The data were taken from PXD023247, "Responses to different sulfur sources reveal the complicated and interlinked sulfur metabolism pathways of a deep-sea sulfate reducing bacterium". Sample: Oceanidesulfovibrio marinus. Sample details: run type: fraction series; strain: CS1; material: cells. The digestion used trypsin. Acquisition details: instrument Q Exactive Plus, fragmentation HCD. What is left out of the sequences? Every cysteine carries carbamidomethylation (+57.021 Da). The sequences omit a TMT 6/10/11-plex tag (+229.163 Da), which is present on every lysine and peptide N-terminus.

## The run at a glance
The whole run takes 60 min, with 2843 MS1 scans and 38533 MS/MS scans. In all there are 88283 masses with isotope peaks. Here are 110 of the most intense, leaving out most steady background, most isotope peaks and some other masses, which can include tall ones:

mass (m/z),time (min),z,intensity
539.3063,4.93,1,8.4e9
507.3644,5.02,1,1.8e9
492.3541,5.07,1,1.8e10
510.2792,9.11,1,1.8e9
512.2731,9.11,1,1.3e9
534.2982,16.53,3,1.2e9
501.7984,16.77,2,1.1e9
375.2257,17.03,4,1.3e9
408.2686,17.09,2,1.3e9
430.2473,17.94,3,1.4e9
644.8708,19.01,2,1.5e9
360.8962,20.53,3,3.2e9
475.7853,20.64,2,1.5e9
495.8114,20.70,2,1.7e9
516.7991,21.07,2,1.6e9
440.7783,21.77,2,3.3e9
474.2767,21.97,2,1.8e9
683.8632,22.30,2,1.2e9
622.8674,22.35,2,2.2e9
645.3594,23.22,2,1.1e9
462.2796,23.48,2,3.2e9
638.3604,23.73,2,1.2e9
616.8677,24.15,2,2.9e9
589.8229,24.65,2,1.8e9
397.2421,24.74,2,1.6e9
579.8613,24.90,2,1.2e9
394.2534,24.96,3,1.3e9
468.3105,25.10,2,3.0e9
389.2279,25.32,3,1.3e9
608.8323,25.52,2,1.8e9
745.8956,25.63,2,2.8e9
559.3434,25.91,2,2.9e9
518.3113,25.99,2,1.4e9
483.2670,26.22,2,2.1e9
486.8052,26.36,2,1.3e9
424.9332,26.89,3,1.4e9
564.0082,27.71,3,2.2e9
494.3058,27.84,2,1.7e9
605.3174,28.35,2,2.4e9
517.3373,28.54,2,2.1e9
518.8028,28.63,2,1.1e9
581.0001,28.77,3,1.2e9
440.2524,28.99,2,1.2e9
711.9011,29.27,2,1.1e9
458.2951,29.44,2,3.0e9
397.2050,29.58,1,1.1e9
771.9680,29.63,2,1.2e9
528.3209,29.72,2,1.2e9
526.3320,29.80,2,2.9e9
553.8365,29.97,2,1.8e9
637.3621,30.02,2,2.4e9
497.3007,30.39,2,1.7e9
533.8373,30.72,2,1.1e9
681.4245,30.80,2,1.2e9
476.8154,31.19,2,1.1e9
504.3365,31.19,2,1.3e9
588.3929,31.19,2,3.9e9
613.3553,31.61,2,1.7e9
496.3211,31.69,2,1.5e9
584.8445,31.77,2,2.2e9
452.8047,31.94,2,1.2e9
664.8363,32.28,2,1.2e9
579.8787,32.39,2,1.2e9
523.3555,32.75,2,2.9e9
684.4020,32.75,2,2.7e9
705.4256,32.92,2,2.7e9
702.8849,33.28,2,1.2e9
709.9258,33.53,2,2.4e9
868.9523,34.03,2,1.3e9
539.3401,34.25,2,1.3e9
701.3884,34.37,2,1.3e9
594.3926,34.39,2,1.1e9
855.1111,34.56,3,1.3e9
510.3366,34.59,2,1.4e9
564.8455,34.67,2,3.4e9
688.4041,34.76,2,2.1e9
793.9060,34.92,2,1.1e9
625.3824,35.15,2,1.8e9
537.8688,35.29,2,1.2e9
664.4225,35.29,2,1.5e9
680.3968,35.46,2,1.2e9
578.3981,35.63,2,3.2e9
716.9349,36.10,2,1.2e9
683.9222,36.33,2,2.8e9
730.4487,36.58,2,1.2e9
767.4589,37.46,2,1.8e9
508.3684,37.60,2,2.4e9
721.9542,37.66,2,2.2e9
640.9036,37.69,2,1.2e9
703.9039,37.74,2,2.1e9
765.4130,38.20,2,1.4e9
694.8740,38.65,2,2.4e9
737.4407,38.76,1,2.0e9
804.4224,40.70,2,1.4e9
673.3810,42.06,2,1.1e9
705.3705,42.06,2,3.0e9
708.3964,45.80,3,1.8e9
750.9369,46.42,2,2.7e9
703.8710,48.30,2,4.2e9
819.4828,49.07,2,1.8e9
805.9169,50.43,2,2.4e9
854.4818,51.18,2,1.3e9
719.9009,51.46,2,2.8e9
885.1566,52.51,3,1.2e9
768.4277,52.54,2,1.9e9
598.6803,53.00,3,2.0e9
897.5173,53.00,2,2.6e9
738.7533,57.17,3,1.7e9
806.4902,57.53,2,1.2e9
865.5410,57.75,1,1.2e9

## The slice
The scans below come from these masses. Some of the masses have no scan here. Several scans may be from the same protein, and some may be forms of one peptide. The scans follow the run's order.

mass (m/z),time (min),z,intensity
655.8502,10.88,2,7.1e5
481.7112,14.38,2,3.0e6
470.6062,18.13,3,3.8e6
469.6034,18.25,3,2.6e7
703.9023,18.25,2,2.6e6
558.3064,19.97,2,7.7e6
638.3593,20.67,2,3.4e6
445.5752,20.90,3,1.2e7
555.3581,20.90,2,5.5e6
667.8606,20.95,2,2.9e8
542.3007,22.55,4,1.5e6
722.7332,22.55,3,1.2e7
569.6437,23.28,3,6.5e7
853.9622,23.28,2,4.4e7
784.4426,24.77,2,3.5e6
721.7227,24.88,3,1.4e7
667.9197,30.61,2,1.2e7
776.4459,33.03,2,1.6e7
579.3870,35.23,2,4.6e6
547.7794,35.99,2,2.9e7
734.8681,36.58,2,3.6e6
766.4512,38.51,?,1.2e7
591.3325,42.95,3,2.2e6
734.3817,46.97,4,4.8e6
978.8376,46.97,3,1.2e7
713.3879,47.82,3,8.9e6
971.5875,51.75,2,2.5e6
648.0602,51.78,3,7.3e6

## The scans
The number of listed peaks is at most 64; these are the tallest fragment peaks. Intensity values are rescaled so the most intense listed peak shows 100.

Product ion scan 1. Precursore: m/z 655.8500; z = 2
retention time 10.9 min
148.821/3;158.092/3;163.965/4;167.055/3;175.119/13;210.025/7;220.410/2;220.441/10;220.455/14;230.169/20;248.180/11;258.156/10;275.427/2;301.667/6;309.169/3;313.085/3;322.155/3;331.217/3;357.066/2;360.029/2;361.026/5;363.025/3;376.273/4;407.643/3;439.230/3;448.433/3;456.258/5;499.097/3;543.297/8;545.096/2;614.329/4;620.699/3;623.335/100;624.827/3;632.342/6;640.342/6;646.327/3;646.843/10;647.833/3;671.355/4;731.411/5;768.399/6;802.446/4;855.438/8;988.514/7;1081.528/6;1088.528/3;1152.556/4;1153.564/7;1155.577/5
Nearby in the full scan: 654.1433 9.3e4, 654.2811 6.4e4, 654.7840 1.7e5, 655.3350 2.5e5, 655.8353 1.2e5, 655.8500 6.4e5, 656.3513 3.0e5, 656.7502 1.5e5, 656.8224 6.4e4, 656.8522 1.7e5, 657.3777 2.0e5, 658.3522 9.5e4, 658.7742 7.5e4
Ion assignments: 175.119 = y1, 456.258 = y4, 640.342 = y6, 543.297 = b3, 671.355 = b4, 855.438 = b6, 158.092 = y1-NH3, 439.230 = y4-NH3, 646.843 = p-H2O++, 230.169 = intact tag
Possible sequences:
#1 PSEQPSPPSR - very high

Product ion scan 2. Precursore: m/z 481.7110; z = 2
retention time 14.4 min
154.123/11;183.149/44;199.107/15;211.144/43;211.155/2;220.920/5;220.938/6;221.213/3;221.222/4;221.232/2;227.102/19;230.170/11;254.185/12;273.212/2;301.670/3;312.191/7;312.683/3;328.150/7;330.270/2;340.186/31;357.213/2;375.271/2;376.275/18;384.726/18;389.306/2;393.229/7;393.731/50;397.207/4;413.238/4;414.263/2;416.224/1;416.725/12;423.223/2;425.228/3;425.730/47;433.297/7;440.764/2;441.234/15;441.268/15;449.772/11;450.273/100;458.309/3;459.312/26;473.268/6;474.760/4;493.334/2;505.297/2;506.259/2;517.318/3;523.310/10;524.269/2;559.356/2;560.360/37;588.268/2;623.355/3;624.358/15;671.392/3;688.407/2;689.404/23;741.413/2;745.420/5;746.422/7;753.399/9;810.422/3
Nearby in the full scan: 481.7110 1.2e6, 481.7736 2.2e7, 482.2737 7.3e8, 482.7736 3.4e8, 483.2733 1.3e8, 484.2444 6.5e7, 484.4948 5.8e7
Ion assignments: none made
Possible sequences: no confident match

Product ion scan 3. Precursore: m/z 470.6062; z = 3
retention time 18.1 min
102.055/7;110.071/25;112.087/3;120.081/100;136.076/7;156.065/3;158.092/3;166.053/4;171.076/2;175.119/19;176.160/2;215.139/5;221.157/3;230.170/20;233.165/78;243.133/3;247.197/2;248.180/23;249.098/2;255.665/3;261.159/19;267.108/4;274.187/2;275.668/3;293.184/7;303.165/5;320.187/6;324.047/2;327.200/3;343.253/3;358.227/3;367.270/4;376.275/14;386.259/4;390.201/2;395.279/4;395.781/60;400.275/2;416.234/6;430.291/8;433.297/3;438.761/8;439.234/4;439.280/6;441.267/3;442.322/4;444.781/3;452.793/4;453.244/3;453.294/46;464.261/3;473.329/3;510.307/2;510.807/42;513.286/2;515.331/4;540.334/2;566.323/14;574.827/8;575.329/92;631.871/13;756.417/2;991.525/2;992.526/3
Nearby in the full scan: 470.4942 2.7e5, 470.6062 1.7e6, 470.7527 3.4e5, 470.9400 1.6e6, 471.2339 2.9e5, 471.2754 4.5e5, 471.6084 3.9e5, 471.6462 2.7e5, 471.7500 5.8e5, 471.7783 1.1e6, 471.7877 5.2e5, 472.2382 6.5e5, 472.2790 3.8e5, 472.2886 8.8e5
Ion assignments: none made
Possible sequences: none found

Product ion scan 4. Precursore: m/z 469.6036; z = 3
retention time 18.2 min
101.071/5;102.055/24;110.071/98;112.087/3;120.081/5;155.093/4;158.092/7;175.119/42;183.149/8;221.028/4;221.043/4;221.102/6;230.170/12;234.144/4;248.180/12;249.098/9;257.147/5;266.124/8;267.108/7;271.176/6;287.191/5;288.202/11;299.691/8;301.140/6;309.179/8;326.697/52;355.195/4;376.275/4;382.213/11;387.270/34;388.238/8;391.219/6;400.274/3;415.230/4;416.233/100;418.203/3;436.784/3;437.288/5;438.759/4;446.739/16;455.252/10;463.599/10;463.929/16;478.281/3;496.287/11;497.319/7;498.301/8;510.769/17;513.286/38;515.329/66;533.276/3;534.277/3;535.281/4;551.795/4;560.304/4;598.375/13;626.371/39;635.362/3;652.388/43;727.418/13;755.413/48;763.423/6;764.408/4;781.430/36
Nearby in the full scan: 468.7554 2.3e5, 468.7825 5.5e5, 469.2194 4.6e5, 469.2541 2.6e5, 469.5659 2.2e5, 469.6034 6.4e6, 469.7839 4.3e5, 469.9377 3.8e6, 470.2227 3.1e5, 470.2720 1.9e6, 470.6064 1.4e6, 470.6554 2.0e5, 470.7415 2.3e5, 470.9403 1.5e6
Ion assignments: 175.119 = y1, 288.202 = y2, 387.270 = y3, 515.329 = y4, 652.388 = y5, 326.697 = y5++, 781.430 = y6, 391.219 = y6++, 496.287 = y8++, 287.191 = b1, 416.233 = b2, 513.286 = b3, 626.371 = b4, 755.413 = b5, 446.739 = b6++, 510.769 = b7++, 560.304 = b8++, 158.092 = y1-NH3, 271.176 = y2-NH3, 497.319 = y4-H2O, 498.301 = y4-NH3, 635.362 = y5-NH3, 763.423 = y6-H2O, 764.408 = y6-NH3, 382.213 = y6-H2O++, 438.759 = y7-H2O++, 551.795 = b8-NH3++, 388.238 = a2, 598.375 = a4, 727.418 = a5, 463.599 = p-H2O+++, 463.929 = p-NH3+++, 249.098 = internal-EH-H2O, 266.124 = internal-HQ, 267.108 = internal-EH, 101.071 = imm. Q, 102.055 = imm. E, 110.071 = imm. H, 112.087 = imm. R-NH3, 230.170 = intact tag
Possible sequences:
#1 GEPIEHQVLR - very high

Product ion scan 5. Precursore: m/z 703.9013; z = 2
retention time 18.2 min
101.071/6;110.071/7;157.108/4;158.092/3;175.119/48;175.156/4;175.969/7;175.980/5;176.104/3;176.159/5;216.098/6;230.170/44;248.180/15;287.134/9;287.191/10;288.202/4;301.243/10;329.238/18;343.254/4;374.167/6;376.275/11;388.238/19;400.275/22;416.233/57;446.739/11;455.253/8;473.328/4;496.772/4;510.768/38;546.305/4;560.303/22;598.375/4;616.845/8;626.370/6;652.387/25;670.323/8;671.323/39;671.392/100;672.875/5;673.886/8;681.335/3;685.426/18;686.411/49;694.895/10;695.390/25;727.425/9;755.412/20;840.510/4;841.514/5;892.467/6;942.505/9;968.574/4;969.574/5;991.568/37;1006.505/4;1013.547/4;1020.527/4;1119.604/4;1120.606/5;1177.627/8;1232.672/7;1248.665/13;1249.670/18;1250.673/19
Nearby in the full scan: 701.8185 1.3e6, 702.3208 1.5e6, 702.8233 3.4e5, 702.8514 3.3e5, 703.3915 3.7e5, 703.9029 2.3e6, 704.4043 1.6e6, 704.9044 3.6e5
Same neutral mass as scan 4, at another charge and at about the same time. The peaks in common include scan 4's b4, b5, b6++, b7++, b8++, y1, y2 and y5.
Ion assignments: 175.119 = y1, 288.202 = y2, 652.387 = y5, 991.568 = y8, 1120.606 = y9, 287.191 = b1, 416.233 = b2, 626.370 = b4, 755.412 = b5, 892.467 = b6, 446.739 = b6++, 1020.527 = b7, 510.768 = b7++, 1119.604 = b8, 560.303 = b8++, 1232.672 = b9, 616.845 = b9++, 157.108 = y1-H2O, 158.092 = y1-NH3, 388.238 = a2, 598.375 = a4, 694.895 = p-H2O++, 695.390 = p-NH3++, 101.071 = imm. Q, 110.071 = imm. H, 230.170 = intact tag
Possible sequences:
#1 GEPIEHQVLR - very high

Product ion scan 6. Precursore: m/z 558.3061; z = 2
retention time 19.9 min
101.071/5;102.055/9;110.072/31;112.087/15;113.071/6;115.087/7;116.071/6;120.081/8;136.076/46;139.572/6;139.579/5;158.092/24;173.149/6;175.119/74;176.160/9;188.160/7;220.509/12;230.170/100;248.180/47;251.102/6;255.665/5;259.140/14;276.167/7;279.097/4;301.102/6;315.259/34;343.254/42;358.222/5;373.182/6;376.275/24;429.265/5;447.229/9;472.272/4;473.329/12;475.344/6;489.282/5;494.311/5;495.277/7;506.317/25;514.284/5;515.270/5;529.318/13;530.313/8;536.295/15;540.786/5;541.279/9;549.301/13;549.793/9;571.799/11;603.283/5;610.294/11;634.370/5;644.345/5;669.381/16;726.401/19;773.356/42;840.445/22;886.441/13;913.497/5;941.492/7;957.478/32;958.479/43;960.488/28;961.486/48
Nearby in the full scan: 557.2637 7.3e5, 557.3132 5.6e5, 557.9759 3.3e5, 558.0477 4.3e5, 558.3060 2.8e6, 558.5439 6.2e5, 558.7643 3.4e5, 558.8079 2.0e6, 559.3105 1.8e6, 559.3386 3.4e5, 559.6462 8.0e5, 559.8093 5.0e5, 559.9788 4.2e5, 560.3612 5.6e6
Ion assignments: 175.119 = y1, 276.167 = y2, 447.229 = y4, 610.294 = y5, 773.356 = y6, 343.254 = b1, 506.317 = b2, 669.381 = b3, 726.401 = b4, 840.445 = b5, 941.492 = b6, 158.092 = y1-NH3, 259.140 = y2-NH3, 373.182 = y3-NH3, 315.259 = a1, 913.497 = a6, 549.301 = p-H2O++, 549.793 = p-NH3++, 112.087 = imm. R-NH3, 136.076 = imm. Y, 230.170 = intact tag
Possible sequences:
#1 IYYGNTR - very high

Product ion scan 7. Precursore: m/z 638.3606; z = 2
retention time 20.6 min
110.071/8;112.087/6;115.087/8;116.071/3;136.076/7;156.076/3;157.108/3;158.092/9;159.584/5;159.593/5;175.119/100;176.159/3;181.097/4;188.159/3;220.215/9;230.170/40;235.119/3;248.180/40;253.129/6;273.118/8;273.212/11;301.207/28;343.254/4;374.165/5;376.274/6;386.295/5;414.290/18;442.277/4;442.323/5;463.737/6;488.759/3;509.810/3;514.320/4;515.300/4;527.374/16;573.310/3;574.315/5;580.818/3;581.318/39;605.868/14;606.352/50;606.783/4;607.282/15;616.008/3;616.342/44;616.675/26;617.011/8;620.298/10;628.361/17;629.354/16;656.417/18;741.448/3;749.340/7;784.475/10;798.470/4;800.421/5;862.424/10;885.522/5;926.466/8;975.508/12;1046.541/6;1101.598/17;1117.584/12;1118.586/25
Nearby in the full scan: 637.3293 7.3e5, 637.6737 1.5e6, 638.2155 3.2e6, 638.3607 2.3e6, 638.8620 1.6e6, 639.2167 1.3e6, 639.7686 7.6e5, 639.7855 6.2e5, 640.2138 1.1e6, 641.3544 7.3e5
Ion assignments: 175.119 = y1, 620.298 = y5, 749.340 = y6, 862.424 = y7, 975.508 = y8, 301.207 = b1, 414.290 = b2, 527.374 = b3, 656.417 = b4, 784.475 = b5, 885.522 = b6, 1101.598 = b8, 157.108 = y1-H2O, 158.092 = y1-NH3, 273.118 = y2-NH3, 374.165 = y3-NH3, 273.212 = a1, 386.295 = a2, 629.354 = p-H2O++, 112.087 = imm. R-NH3, 230.170 = intact tag
Possible sequences:
#1 AIIEQTTDR - very high

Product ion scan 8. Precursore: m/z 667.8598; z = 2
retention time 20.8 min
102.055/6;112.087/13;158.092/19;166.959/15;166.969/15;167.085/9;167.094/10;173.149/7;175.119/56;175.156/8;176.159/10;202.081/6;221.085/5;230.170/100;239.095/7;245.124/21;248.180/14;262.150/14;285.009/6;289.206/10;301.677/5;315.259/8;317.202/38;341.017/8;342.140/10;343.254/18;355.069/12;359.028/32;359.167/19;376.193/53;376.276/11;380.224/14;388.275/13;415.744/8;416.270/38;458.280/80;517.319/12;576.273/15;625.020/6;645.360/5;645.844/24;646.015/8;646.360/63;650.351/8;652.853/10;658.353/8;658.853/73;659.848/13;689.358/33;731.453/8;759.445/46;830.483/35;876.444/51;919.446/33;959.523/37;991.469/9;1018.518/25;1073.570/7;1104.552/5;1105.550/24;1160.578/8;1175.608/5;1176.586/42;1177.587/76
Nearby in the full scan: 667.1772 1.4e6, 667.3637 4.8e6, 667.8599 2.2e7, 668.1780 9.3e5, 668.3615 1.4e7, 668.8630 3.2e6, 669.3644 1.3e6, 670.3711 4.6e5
Ion assignments: 175.119 = y1, 262.150 = y2, 376.193 = y3, 576.273 = y5, 689.358 = y6, 919.446 = y8, 1018.518 = y9, 317.202 = b1, 416.270 = b2, 517.319 = b3, 646.360 = b4, 759.445 = b5, 830.483 = b6, 959.523 = b7, 1073.570 = b8, 158.092 = y1-NH3, 245.124 = y2-NH3, 359.167 = y3-NH3, 289.206 = a1, 388.275 = a2, 731.453 = a5, 658.853 = p-H2O++, 202.081 = internal-NS, 102.055 = imm. E, 112.087 = imm. R-NH3, 230.170 = intact tag
Possible sequences:
#1 SVTELAENSR - very high

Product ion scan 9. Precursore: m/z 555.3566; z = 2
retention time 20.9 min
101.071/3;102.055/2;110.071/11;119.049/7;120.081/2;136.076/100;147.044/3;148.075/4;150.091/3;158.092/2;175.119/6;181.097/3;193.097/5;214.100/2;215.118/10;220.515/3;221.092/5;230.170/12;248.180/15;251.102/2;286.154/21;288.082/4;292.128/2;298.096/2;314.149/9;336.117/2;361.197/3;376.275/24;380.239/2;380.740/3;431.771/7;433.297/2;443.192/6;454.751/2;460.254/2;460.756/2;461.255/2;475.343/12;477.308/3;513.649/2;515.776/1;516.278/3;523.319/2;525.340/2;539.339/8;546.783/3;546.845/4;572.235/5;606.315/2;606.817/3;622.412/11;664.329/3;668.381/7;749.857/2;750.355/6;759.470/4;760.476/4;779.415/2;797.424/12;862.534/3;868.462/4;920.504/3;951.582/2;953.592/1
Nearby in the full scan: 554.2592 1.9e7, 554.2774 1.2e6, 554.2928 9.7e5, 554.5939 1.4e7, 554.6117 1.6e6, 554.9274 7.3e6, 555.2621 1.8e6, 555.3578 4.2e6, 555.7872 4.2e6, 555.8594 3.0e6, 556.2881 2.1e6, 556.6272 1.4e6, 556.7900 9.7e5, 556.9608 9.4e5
Ion assignments: none made
Possible sequences: no confident match

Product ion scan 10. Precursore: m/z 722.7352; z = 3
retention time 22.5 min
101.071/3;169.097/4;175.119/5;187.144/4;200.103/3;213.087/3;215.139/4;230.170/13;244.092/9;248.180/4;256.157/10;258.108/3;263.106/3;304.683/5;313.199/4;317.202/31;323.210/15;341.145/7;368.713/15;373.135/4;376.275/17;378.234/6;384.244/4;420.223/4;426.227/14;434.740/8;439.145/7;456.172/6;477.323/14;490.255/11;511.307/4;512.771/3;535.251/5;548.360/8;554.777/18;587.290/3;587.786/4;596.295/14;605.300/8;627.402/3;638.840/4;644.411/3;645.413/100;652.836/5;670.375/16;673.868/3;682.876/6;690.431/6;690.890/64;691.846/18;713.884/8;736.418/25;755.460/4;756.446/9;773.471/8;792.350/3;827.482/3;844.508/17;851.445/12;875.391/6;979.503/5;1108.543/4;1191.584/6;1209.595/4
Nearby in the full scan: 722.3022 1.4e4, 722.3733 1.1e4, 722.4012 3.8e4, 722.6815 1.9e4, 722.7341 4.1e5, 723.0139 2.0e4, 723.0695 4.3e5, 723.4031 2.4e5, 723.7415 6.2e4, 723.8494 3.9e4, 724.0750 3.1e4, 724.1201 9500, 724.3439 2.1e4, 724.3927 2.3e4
Ion assignments: 376.275 = y1, 477.323 = y2, 548.360 = y3, 645.413 = y4, 323.210 = y4++, 773.471 = y5, 844.508 = y6, 317.202 = b1, 511.307 = b3, 736.418 = b5, 851.445 = b6, 979.503 = b7, 1108.543 = b8, 1209.595 = b9, 627.402 = y4-H2O, 755.460 = y5-H2O, 756.446 = y5-NH3, 378.234 = y5-H2O++, 827.482 = y6-NH3, 1191.584 = b9-H2O, 169.097 = internal-PA, 187.144 = internal-TI-CO, 200.103 = internal-AQ, 215.139 = internal-TI, 244.092 = internal-QD, 258.108 = internal-QE, 341.145 = internal-PQD, 373.135 = internal-DQE, 420.223 = internal-PPPQ, 535.251 = internal-PPPQD, 101.071 = imm. Q, 230.170 = intact tag
Possible sequences:
#1 SPPPQDQETIAQPATK - very high

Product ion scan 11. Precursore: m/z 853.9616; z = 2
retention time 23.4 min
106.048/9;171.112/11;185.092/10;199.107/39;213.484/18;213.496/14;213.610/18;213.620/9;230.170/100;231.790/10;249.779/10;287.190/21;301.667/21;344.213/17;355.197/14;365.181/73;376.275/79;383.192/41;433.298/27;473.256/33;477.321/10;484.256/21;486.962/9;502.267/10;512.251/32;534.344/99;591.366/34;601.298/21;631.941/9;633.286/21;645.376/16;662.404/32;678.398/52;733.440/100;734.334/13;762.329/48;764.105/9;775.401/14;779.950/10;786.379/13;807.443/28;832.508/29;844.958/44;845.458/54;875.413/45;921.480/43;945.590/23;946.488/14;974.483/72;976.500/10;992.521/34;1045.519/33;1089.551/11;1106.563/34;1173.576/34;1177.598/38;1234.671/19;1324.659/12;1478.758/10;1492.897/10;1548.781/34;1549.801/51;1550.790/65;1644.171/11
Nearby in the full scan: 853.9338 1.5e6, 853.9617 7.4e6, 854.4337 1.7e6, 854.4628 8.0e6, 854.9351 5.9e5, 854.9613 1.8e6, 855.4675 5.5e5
Ion assignments: 376.275 = y1, 477.321 = y2, 534.344 = y3, 662.404 = y4, 733.440 = y5, 832.508 = y6, 945.590 = y7, 1234.671 = y9, 287.190 = b1, 344.213 = b2, 473.256 = b3, 633.286 = b4, 762.329 = b5, 875.413 = b6, 974.483 = b7, 1045.519 = b8, 1173.576 = b9, 645.376 = y4-NH3, 734.334 = a5, 946.488 = a7, 844.958 = p-H2O++, 171.112 = internal-VA, 230.170 = intact tag, 845.458 = p-H2O++ isotope
Possible sequences:
#1 GGECELVAQGTK - very high

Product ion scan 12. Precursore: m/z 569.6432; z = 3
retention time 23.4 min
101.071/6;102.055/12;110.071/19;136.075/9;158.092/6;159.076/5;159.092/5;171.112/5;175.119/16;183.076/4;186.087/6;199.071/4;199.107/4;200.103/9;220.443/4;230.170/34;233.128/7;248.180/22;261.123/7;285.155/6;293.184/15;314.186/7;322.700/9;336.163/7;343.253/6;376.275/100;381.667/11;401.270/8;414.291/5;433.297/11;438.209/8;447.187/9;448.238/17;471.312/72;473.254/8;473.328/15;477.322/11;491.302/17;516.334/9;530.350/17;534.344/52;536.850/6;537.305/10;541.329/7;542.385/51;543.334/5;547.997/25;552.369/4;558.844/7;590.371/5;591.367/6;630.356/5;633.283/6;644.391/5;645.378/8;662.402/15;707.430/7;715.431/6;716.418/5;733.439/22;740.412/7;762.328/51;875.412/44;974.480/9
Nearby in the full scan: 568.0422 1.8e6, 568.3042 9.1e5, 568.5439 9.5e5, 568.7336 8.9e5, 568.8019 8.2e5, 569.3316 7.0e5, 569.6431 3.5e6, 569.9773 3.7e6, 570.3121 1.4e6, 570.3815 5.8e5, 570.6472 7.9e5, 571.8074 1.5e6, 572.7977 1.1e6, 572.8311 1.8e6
The same neutral mass as scan 11, at another charge and at about the same time. Shared peaks include scan 11's b5, b6, b7, y1, y2, y3, y4 and y5.
Ion assignments: 376.275 = y1, 477.322 = y2, 534.344 = y3, 662.402 = y4, 733.439 = y5, 473.254 = b3, 633.283 = b4, 762.328 = b5, 875.412 = b6, 974.480 = b7, 516.334 = y3-H2O, 644.391 = y4-H2O, 645.378 = y4-NH3, 322.700 = y4-H2O++, 715.431 = y5-H2O, 716.418 = y5-NH3, 101.071 = imm. Q, 102.055 = imm. E, 230.170 = intact tag
Possible sequences:
#1 GGECELVAQGTK - very high

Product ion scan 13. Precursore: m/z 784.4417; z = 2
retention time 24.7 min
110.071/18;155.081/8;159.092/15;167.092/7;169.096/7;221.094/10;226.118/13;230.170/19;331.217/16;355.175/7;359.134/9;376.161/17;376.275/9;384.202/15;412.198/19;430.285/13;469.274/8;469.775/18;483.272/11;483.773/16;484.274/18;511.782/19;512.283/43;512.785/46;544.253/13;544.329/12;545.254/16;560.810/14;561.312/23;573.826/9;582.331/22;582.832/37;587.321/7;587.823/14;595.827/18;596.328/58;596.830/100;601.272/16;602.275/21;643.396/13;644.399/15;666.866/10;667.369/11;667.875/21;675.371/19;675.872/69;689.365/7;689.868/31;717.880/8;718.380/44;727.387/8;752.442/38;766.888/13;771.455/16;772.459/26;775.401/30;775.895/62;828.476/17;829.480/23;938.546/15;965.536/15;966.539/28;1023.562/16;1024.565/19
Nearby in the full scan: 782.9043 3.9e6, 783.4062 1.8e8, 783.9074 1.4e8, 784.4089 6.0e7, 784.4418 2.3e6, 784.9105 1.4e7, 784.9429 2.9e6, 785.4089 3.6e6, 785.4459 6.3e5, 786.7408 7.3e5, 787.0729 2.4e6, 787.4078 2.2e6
Ion assignments: 376.275 = y1, 331.217 = b1, 430.285 = b2, 752.442 = p-CH4SO++, 230.170 = intact tag
Possible sequences:
#1 TVLSTAM[+15.9949]QDK - high

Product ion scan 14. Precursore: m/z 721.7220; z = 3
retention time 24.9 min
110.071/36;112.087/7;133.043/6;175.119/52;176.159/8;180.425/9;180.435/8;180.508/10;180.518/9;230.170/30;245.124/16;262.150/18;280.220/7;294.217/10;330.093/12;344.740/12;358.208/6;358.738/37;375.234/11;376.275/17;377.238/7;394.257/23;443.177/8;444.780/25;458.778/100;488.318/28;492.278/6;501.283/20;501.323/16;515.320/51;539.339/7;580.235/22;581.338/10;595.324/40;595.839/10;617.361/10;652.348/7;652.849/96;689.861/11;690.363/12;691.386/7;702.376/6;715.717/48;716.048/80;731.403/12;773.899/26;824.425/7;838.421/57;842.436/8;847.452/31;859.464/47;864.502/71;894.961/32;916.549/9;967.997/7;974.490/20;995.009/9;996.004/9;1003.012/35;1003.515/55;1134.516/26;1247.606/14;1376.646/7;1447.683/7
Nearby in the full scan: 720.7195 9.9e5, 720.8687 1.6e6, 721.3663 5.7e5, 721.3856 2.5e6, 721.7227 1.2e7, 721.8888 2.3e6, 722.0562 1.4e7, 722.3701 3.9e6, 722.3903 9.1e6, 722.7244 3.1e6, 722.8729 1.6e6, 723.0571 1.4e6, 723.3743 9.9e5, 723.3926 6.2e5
Ion assignments: 175.119 = y1, 262.150 = y2, 375.234 = y3, 488.318 = y4, 617.361 = y5, 731.403 = y6, 859.464 = y7, 974.490 = y8, 1134.516 = y9, 1247.606 = y10, 1376.646 = y11, 1447.683 = y12, 294.217 = b1++, 358.738 = b2++, 394.257 = b3++, 916.549 = b4, 458.778 = b4++, 515.320 = b5++, 652.849 = b7++, 773.899 = b9++, 838.421 = b10++, 894.961 = b11++, 245.124 = y2-NH3, 358.208 = y3-NH3, 842.436 = y7-NH3, 715.717 = p-H2O+++, 716.048 = p-NH3+++, 112.087 = imm. R-NH3, 133.043 = imm. C(cam), 230.170 = intact tag
Possible sequences:
#1 KEAEICDQNELISR - very high

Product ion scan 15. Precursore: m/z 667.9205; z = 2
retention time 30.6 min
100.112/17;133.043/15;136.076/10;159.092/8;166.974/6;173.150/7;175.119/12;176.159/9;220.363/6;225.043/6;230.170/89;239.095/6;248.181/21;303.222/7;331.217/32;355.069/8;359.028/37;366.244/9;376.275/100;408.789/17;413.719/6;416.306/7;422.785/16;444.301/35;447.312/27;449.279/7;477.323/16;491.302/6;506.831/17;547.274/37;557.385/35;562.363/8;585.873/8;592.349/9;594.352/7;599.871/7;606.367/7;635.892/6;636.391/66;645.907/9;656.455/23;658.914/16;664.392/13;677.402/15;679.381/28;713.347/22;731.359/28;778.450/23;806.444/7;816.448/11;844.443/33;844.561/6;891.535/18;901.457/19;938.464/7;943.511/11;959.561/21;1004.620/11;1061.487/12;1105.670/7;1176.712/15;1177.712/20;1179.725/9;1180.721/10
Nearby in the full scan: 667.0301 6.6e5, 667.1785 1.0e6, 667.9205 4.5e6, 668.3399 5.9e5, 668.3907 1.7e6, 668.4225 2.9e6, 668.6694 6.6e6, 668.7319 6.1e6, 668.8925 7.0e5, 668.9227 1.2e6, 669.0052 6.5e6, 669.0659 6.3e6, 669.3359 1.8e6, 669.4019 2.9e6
Ion assignments: 376.275 = y1, 491.302 = y2, 592.349 = y3, 679.381 = y4, 778.450 = y5, 891.535 = y6, 1004.620 = y7, 331.217 = b1, 444.301 = b2, 557.385 = b3, 656.455 = b4, 959.561 = b7, 303.222 = a1, 416.306 = a2, 658.914 = p-H2O++, 230.170 = intact tag
Possible sequences:
#1 TIIVSTDK - very high
Another precursor seems to contribute: KGSIPAWEAETK, charge 3, m/z 668.73; its peaks: 477.323 = y2, 606.367 = y3, 677.402 = y4, 806.444 = y5, 844.561 = b4

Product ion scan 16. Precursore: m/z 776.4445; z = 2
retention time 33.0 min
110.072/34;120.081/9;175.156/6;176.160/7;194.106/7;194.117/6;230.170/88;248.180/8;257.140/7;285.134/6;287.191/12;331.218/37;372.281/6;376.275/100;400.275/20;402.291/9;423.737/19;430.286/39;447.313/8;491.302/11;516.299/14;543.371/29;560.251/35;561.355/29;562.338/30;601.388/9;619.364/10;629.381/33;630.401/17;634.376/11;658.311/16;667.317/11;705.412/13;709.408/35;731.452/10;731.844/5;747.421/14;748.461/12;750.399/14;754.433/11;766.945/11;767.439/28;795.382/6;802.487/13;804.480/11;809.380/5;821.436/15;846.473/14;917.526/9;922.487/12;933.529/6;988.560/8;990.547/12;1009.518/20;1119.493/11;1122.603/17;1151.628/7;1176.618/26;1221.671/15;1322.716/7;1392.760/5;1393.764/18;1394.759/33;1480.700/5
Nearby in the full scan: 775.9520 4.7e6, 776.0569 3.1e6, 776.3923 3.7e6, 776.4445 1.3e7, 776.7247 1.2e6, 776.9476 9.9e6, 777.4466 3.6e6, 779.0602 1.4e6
Relative to scan 13, the neutral mass is about 15.99 Da lighter. Recurring here: scan 13's b1, b2 and y1.
Ion assignments: 376.275 = y1, 491.302 = y2, 619.364 = y3, 750.399 = y4, 821.436 = y5, 922.487 = y6, 1009.518 = y7, 1122.603 = y8, 1221.671 = y9, 331.218 = b1, 430.286 = b2, 543.371 = b3, 630.401 = b4, 731.452 = b5, 802.487 = b6, 933.529 = b7, 1176.618 = b9, 402.291 = a2, 767.439 = p-H2O++, 230.170 = intact tag
Possible sequences:
#1 TVLSTAMQDK - very high
Another precursor seems to contribute: RDMEENDITFHFGEK, charge 3, m/z 776.06; its peaks: 562.338 = y3, 709.408 = y4, 1119.493 = b7, 1480.700 = b10

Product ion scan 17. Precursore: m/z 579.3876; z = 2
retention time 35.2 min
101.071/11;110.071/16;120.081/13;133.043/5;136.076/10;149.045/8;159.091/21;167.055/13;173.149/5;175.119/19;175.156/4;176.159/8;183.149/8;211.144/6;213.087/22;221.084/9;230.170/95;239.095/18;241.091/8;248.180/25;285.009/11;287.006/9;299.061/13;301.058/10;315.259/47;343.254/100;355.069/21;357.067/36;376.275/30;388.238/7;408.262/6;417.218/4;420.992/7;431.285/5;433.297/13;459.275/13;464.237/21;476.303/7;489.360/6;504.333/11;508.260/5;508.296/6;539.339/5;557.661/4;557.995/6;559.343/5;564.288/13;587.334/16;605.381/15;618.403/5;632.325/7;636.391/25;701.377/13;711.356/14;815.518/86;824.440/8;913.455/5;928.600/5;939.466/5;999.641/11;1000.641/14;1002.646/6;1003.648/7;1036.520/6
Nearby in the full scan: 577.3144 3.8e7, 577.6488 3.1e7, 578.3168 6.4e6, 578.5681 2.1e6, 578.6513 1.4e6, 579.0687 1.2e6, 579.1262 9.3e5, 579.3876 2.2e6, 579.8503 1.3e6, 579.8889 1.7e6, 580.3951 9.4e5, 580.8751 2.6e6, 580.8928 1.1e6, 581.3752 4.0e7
Ion assignments: 376.275 = y1, 433.297 = y2, 504.333 = y3, 605.381 = y4, 815.518 = y6, 408.262 = y6++, 343.254 = b1, 315.259 = a1, 230.170 = intact tag
Possible sequences:
#1 LPLTAGK - very high

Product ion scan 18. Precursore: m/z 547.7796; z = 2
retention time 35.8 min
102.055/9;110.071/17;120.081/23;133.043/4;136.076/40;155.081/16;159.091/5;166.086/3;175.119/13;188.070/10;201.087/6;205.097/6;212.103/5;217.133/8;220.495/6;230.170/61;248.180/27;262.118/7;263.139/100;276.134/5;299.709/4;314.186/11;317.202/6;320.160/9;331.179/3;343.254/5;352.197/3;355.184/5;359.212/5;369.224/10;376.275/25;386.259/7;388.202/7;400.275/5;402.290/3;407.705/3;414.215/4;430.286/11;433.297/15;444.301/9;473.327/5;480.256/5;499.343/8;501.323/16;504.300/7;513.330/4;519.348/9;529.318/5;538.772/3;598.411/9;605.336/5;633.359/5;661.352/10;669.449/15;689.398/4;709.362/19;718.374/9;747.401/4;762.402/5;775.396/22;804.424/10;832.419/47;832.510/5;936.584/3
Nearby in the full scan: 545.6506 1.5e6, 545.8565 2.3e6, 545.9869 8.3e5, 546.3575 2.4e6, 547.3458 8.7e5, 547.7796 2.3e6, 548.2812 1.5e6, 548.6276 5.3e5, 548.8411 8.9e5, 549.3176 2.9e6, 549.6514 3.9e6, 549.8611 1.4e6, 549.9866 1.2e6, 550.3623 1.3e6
Ion assignments: 166.086 = y1, 263.139 = y2, 320.160 = y3, 317.202 = b1, 430.286 = b2, 501.323 = b3, 661.352 = b4, 718.374 = b5, 775.396 = b6, 832.419 = b7, 402.290 = a2, 473.327 = a3, 633.359 = a4, 747.401 = a6, 804.424 = a7, 538.772 = p-H2O++, 212.103 = internal-GGP, 120.081 = imm. F, 133.043 = imm. C(cam), 230.170 = intact tag
Possible sequences:
#1 SLACGGGPF - very high

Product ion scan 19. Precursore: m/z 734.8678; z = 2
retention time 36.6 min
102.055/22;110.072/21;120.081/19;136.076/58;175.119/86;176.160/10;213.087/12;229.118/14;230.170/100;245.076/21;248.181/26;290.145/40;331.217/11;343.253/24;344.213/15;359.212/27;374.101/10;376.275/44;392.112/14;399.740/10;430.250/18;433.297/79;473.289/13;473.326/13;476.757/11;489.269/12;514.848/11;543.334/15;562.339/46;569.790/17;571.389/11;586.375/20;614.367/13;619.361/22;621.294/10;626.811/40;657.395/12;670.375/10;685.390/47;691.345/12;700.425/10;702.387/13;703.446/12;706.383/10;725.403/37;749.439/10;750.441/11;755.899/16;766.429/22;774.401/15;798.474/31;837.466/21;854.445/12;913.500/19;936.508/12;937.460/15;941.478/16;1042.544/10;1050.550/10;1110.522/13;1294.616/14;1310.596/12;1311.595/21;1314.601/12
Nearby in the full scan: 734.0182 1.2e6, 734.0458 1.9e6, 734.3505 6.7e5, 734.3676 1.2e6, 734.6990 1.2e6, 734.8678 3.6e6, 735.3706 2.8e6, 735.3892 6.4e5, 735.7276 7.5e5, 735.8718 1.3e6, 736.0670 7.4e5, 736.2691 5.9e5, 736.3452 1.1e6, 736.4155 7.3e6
Ion assignments: 175.119 = y1, 290.145 = y2, 1110.522 = y9, 359.212 = b1, 430.250 = b2, 543.334 = b3, 614.367 = b4, 774.401 = b5, 937.460 = b6, 1050.550 = b7, 1294.616 = b9, 331.217 = a1, 586.375 = a4, 102.055 = imm. E, 136.076 = imm. Y, 230.170 = intact tag
Possible sequences:
#1 EALACYLEDR - very high
Another precursor seems to contribute: AMGPVIDEM[+15.9949]ASEYEGK, charge 3, m/z 734.37; its peaks: 376.275 = y1, 433.297 = y2, 489.269 = b3, 562.339 = y3, 685.390 = b5, 725.403 = y4, 798.474 = b6, 854.445 = y5, 913.500 = b7, 941.478 = y6, 1042.544 = b8

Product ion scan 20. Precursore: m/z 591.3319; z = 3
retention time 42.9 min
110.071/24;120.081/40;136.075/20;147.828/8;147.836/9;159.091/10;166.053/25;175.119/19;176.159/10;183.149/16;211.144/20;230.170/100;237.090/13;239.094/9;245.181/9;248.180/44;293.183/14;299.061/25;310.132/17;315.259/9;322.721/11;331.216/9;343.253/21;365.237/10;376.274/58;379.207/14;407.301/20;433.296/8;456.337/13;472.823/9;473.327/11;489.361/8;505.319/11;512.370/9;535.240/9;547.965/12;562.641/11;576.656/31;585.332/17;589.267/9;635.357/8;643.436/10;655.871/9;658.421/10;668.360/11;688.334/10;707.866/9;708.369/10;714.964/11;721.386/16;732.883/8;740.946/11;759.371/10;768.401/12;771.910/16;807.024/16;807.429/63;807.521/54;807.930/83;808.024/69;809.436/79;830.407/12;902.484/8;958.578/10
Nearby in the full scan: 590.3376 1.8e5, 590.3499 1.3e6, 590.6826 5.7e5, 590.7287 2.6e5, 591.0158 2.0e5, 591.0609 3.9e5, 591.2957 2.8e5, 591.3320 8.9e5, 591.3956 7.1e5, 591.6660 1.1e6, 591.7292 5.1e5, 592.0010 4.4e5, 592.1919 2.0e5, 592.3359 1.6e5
Ion assignments: none made
Possible sequences: none found

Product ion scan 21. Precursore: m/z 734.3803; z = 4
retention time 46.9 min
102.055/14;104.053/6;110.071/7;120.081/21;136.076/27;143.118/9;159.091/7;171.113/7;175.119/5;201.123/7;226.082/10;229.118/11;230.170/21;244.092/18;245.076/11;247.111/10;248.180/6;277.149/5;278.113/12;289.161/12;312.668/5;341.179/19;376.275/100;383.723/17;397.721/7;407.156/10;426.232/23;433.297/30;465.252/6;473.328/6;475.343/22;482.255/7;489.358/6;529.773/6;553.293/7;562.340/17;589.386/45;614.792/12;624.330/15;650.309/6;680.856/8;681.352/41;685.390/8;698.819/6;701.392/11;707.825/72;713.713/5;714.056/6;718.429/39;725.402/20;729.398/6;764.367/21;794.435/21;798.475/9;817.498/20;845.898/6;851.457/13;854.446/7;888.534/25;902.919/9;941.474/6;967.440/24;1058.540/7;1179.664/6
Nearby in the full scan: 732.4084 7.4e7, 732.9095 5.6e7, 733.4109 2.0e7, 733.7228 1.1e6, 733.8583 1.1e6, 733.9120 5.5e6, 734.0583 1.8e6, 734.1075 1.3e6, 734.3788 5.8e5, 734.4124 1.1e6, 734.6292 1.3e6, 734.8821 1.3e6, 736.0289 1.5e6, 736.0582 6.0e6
Ion assignments: 376.275 = y1, 475.343 = y2, 589.386 = y3, 718.429 = y4, 817.498 = y5, 888.534 = y6, 482.255 = b2, 553.293 = b3, 277.149 = b3++, 624.330 = b4, 312.668 = b4++, 681.352 = b5, 341.179 = b5++, 794.435 = b6, 397.721 = b6++, 851.457 = b7, 426.232 = b7++, 614.792 = b10++, 650.309 = b11++, 707.825 = b12++, 764.367 = b13++, 845.898 = b14++, 902.919 = b15++, 967.440 = b16++, 698.819 = b12-H2O++, 143.118 = internal-GI-CO, 171.113 = internal-GI, 201.123 = internal-DI-CO, 226.082 = internal-NE-H2O, 229.118 = internal-DI, 244.092 = internal-NE, 278.113 = internal-YN, 407.156 = internal-YNE, 102.055 = imm. E, 110.071 = imm. H, 120.081 = imm. F, 136.076 = imm. Y, 230.170 = intact tag
Possible sequences:
#1 HDAAGIGFDDADIYNEIAVENVK - very high
Another precursor seems to contribute: AM[+15.9949]GPVIDEMASEYEGK, charge 3, m/z 734.37; its peaks: 433.297 = y2, 562.340 = y3, 725.402 = y4, 854.446 = y5, 941.474 = y6, 1058.540 = b8

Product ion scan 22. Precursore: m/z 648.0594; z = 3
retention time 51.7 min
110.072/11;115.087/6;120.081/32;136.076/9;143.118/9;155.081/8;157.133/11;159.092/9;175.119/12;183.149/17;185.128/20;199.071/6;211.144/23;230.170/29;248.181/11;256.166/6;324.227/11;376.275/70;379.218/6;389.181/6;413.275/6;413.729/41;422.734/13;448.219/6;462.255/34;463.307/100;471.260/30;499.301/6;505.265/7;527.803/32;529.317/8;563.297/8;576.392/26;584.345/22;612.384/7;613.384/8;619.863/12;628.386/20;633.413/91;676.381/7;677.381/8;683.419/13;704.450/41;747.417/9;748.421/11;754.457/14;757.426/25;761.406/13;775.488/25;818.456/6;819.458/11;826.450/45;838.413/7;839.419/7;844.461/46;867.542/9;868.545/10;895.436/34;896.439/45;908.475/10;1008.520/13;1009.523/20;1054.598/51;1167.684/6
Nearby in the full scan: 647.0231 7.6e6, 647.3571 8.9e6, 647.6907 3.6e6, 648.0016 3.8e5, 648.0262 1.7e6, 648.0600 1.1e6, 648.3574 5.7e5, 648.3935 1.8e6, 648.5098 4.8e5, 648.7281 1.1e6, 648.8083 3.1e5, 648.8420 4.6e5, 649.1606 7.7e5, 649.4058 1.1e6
Ion assignments: 376.275 = y1, 463.307 = y2, 576.392 = y3, 633.413 = y4, 704.450 = y5, 775.488 = y6, 529.317 = b3, 628.386 = b4, 757.426 = b5, 844.461 = b6, 1054.598 = b8, 1167.684 = b9, 826.450 = b6-H2O, 157.133 = internal-LA-CO, 183.149 = internal-PL-CO, 185.128 = internal-LA, 211.144 = internal-PL, 256.166 = internal-LAA, 324.227 = internal-PLL, 230.170 = intact tag
Possible sequences:
#1 ELGVESPLLAAGLSK - very high

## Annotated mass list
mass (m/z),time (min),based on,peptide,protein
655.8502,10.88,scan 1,PSEQPSPPSR,histidine kinase (A0ABX6NN41)
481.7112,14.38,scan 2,not assigned,-
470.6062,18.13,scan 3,not assigned,-
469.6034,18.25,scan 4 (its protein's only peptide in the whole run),GEPIEHQVLR,Transcriptional regulator (A0A6P1ZJ02) (rests on one peptide)
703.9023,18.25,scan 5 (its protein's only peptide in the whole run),GEPIEHQVLR,Transcriptional regulator (A0A6P1ZJ02) (rests on one peptide)
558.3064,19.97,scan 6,IYYGNTR,Nucleoside deaminase (A0ABX6NNU7)
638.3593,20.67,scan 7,AIIEQTTDR,Chemotaxis protein (A0A6P1ZGZ8)
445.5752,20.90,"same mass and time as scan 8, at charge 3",SVTELAENSR,Chemotaxis protein (A0A6P1ZGZ8)
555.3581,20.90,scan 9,not assigned,-
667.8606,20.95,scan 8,SVTELAENSR,Chemotaxis protein (A0A6P1ZGZ8)
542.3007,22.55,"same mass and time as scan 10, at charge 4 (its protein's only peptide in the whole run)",SPPPQDQETIAQPATK,Lipoprotein (A0ABX6NCU0) (rests on one peptide)
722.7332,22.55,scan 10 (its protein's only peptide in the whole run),SPPPQDQETIAQPATK,Lipoprotein (A0ABX6NCU0) (rests on one peptide)
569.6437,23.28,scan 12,GGECELVAQGTK,Chemotaxis protein (A0A6P1ZGZ8)
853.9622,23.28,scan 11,GGECELVAQGTK,Chemotaxis protein (A0A6P1ZGZ8)
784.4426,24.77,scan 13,TVLSTAM[+15.9949]QDK,Chemotaxis protein (A0A6P1ZGZ8)
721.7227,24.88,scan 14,KEAEICDQNELISR,Chemotaxis protein (A0A6P1ZGZ8)
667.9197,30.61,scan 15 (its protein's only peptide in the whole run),TIIVSTDK,Polysaccharide biosynthesis protein (A0ABX6NGF5) (rests on one peptide)
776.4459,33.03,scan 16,TVLSTAMQDK,Chemotaxis protein (A0A6P1ZGZ8)
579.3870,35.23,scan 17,LPLTAGK,histidine kinase (A0ABX6NN41)
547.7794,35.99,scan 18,SLACGGGPF,Nucleoside deaminase (A0ABX6NNU7)
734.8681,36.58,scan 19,EALACYLEDR,histidine kinase (A0ABX6NN41)
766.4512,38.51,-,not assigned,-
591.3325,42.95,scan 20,not assigned,-
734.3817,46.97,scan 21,HDAAGIGFDDADIYNEIAVENVK,Nucleoside deaminase (A0ABX6NNU7)
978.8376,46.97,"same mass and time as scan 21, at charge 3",HDAAGIGFDDADIYNEIAVENVK,Nucleoside deaminase (A0ABX6NNU7)
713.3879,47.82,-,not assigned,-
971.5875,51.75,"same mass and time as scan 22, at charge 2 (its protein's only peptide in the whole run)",ELGVESPLLAAGLSK,larE (rests on one peptide)
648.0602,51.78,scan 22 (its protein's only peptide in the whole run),ELGVESPLLAAGLSK,larE (rests on one peptide)

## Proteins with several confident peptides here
- Scans 1, 17 and 19: 3 peptides of histidine kinase (E8L03_19945, A0ABX6NN41). These scans cover residues 3-12, 735-744 and 936-942 of its 946 residues.
- Scans 6, 18 and 21: 3 peptides of Nucleoside deaminase (E8L03_15335, A0ABX6NNU7). These scans cover residues 11-19 and 91-120 of its 149 residues.
- Scans 7, 8, 11, 12, 13, 14 and 16: 5 peptides of Chemotaxis protein (DQK91_12130, A0A6P1ZGZ8). These scans cover residues 32-43, 109-118, 168-181, 241-250 and 391-399 of its 482 residues.